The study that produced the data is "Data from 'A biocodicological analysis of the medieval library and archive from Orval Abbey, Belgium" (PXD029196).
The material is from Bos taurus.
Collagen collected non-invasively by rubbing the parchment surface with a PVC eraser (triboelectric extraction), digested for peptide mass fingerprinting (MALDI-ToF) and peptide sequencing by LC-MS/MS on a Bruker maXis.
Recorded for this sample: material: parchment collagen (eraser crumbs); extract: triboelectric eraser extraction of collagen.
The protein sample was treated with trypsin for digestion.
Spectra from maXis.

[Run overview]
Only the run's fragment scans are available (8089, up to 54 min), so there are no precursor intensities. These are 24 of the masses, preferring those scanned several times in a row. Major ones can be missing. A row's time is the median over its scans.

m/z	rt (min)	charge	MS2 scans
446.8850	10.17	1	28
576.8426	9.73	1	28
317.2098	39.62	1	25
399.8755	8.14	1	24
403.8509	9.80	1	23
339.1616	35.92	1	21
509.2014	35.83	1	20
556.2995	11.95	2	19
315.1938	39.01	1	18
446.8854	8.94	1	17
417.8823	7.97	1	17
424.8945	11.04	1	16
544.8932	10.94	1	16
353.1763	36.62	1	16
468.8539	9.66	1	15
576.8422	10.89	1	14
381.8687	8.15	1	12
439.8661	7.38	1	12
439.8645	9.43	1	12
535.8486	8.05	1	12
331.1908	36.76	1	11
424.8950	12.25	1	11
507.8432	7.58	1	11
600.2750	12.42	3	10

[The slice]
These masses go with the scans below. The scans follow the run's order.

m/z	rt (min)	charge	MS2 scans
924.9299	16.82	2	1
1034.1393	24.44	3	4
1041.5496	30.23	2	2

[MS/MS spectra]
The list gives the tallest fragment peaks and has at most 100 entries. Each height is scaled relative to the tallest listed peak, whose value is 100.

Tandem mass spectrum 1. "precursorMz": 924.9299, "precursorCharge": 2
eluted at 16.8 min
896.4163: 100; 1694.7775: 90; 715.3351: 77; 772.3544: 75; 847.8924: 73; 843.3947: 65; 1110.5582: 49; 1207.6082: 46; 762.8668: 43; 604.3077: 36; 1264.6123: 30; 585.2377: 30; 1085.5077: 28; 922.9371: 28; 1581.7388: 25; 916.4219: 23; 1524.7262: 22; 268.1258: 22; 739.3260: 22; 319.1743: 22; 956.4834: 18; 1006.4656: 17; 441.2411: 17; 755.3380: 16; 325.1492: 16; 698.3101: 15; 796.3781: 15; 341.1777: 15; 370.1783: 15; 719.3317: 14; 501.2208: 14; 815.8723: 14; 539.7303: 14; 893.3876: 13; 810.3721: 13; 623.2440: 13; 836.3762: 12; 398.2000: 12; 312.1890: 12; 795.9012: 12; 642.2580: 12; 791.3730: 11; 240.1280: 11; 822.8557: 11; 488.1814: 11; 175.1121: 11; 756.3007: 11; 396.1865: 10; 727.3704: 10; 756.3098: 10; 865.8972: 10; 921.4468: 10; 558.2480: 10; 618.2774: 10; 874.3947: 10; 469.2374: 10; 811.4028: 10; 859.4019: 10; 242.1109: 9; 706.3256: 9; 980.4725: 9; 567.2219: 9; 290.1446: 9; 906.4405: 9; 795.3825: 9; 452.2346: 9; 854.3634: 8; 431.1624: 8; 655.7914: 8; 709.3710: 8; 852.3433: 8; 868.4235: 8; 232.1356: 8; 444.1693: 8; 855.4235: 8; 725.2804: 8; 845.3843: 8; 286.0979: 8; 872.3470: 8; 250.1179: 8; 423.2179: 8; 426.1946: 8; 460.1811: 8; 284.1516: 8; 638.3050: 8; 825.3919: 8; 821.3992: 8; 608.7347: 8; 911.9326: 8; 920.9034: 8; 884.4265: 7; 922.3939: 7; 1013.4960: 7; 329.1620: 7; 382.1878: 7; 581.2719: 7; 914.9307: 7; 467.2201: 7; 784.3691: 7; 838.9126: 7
Ranked matches: {"GPP(+15.99)GP(+15.99)M(+15.99)GPPGLAGPP(+15.99)GESGR": 0.75}
Peak annotations: 319.17 (y3), 618.28 (y6), 715.34 (y7), 772.35 (y8), 843.39 (y9), 956.48 (y10), 1013.50 (y11), 1110.56 (y12), 1207.61 (y13), 604.31 (y13^2), 1264.61 (y14), 706.33 (y15^2), 1524.73 (y16), 762.87 (y16^2), 1581.74 (y17), 791.37 (y17^2), 1694.78 (y18), 847.89 (y18^2), 896.42 (y19^2), 268.13 (b3), 325.15 (b4), 585.24 (b6), 642.26 (b7), 836.38 (b9), 893.39 (b10), 1006.47 (b11), 698.31 (y7-NH3), 755.34 (y8-NH3), 825.39 (y9-H2O), 250.12 (b3-H2O), 567.22 (b6-H2O), 916.42 (precursor-NH3^2), 431.16 (int(P(+15.99)GP(+15.99)M(+15.99))), 444.17 (int(P(+15.99)GESG)), 488.18 (int(P(+15.99)GP(+15.99)M(+15.99)G))

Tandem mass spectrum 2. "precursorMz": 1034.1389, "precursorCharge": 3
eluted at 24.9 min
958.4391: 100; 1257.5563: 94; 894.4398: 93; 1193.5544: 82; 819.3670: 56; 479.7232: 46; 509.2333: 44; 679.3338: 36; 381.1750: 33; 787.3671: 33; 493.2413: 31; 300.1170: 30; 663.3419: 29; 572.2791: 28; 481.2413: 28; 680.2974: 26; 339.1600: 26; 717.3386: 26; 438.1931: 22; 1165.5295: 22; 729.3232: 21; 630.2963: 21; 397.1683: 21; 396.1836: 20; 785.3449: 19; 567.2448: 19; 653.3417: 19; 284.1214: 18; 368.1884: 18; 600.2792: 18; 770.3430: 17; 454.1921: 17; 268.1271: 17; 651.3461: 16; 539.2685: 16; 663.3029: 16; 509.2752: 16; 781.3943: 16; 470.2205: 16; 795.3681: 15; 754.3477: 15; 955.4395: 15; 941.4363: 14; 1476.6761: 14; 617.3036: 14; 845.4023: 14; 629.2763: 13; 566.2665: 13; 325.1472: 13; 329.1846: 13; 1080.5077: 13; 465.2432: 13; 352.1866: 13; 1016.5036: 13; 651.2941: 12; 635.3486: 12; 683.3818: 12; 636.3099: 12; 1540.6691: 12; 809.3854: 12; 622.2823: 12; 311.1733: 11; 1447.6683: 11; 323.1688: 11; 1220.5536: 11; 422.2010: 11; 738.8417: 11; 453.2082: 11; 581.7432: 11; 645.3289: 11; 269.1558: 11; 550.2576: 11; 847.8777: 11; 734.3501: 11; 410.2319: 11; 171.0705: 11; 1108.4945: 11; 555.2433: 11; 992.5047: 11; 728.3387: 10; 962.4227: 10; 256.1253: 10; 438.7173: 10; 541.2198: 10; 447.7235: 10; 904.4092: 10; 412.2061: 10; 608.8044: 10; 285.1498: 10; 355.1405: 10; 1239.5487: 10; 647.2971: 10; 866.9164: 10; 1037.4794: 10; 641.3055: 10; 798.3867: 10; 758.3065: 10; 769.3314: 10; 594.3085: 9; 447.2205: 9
Ranked matches: {"GLP(+15.99)GPPGAP(+15.99)GP(+15.99)QGFQGPPGEP(+15.99)GEP(+15.99)GASGPM(+15.99)GPR": 0.30}
Peak annotations: 630.30 (y6), 717.34 (y7), 845.40 (y9), 958.44 (y10), 479.72 (y10^2), 1257.56 (y13), 629.28 (y13^2), 1540.67 (y16), 819.37 (y17^2), 847.88 (y18^2), 663.34 (b8), 781.39 (y9-CH4SO), 894.44 (y10-CH4SO), 447.72 (y10-CH4SO^2), 1080.51 (y12-CH4SO), 1193.55 (y13-CH4SO), 1239.55 (y13-H2O), 1476.68 (y16-CH4SO), 787.37 (y17-CH4SO^2), 323.17 (b4-H2O), 645.33 (b8-H2O), 635.35 (a8), 268.13 (int(P(+15.99)GP)), 284.12 (int(P(+15.99)GP(+15.99))), 300.12 (int(GEP(+15.99))), 381.18 (int(PPGE)), 397.17 (int(PGEP(+15.99))), 422.20 (int(P(+15.99)GPPG)), 454.19 (int(PGEP(+15.99)G)), 493.24 (int(P(+15.99)GPPGA)), 509.23 (int(PGAP(+15.99)GP(+15.99)))

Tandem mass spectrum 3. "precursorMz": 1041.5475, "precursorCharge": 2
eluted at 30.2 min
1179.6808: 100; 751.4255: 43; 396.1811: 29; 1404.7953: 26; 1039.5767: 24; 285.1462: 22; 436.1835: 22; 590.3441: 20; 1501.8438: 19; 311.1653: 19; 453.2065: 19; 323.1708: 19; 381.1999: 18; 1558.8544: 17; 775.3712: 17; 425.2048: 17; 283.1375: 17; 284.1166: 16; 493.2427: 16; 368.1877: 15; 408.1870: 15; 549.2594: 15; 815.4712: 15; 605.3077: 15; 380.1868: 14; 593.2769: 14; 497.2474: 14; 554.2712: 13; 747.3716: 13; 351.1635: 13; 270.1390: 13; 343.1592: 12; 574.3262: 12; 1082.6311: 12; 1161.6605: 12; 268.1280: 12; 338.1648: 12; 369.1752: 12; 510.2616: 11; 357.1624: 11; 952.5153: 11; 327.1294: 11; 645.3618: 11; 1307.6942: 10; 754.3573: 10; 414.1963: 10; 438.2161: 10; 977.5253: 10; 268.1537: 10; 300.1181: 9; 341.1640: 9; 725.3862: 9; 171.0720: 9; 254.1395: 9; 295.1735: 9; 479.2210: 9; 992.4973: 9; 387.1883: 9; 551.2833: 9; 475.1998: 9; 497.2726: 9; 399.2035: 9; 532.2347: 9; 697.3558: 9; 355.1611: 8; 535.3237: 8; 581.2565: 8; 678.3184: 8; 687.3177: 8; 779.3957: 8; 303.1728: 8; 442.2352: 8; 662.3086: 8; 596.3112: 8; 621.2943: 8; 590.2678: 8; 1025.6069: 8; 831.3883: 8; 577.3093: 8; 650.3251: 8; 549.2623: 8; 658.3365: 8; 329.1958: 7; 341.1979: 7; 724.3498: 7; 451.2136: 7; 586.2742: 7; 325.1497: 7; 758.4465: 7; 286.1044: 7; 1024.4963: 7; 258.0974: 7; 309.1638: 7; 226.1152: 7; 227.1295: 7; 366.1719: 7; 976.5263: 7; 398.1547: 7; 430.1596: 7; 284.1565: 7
Ranked matches: {"GAP(+15.99)GPQGPPGAPGPLGIAGLTGAR": 0.25, "GAPGP(+15.99)QGPPGAPGPLGIAGLTGAR": 0.10}
The peaks do not settle the modification site.
Peak annotations for the leading candidate: 303.17 (y3), 574.33 (y6), 645.36 (y7), 758.45 (y8), 815.47 (y9), 1025.61 (y11), 1082.63 (y12), 1179.68 (y13), 590.34 (y13^2), 1404.80 (y16), 1501.84 (y17), 751.43 (y17^2), 1558.85 (y18), 977.53 (y22^2), 678.32 (b8), 775.37 (b9), 1161.66 (y13-H2O), 650.33 (a8), 747.37 (a9), 268.13 (int(P(+15.99)GP)), 283.14 (int(GPQ)), 323.17 (int(PPGA)), 453.21 (int(P(+15.99)GPQG)), 535.32 (int(PGPLGI))

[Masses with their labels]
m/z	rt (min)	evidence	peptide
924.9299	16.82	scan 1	GPP(+15.99)GP(+15.99)M(+15.99)GPPGLAGPP(+15.99)GESGR (uncertain)
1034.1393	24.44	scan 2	GLP(+15.99)GPPGAP(+15.99)GP(+15.99)QGFQGPPGEP(+15.99)GEP(+15.99)GASGPM(+15.99)GPR (only a guess)
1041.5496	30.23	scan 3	GAP(+15.99)GPQGPPGAPGPLGIAGLTGAR (only a guess)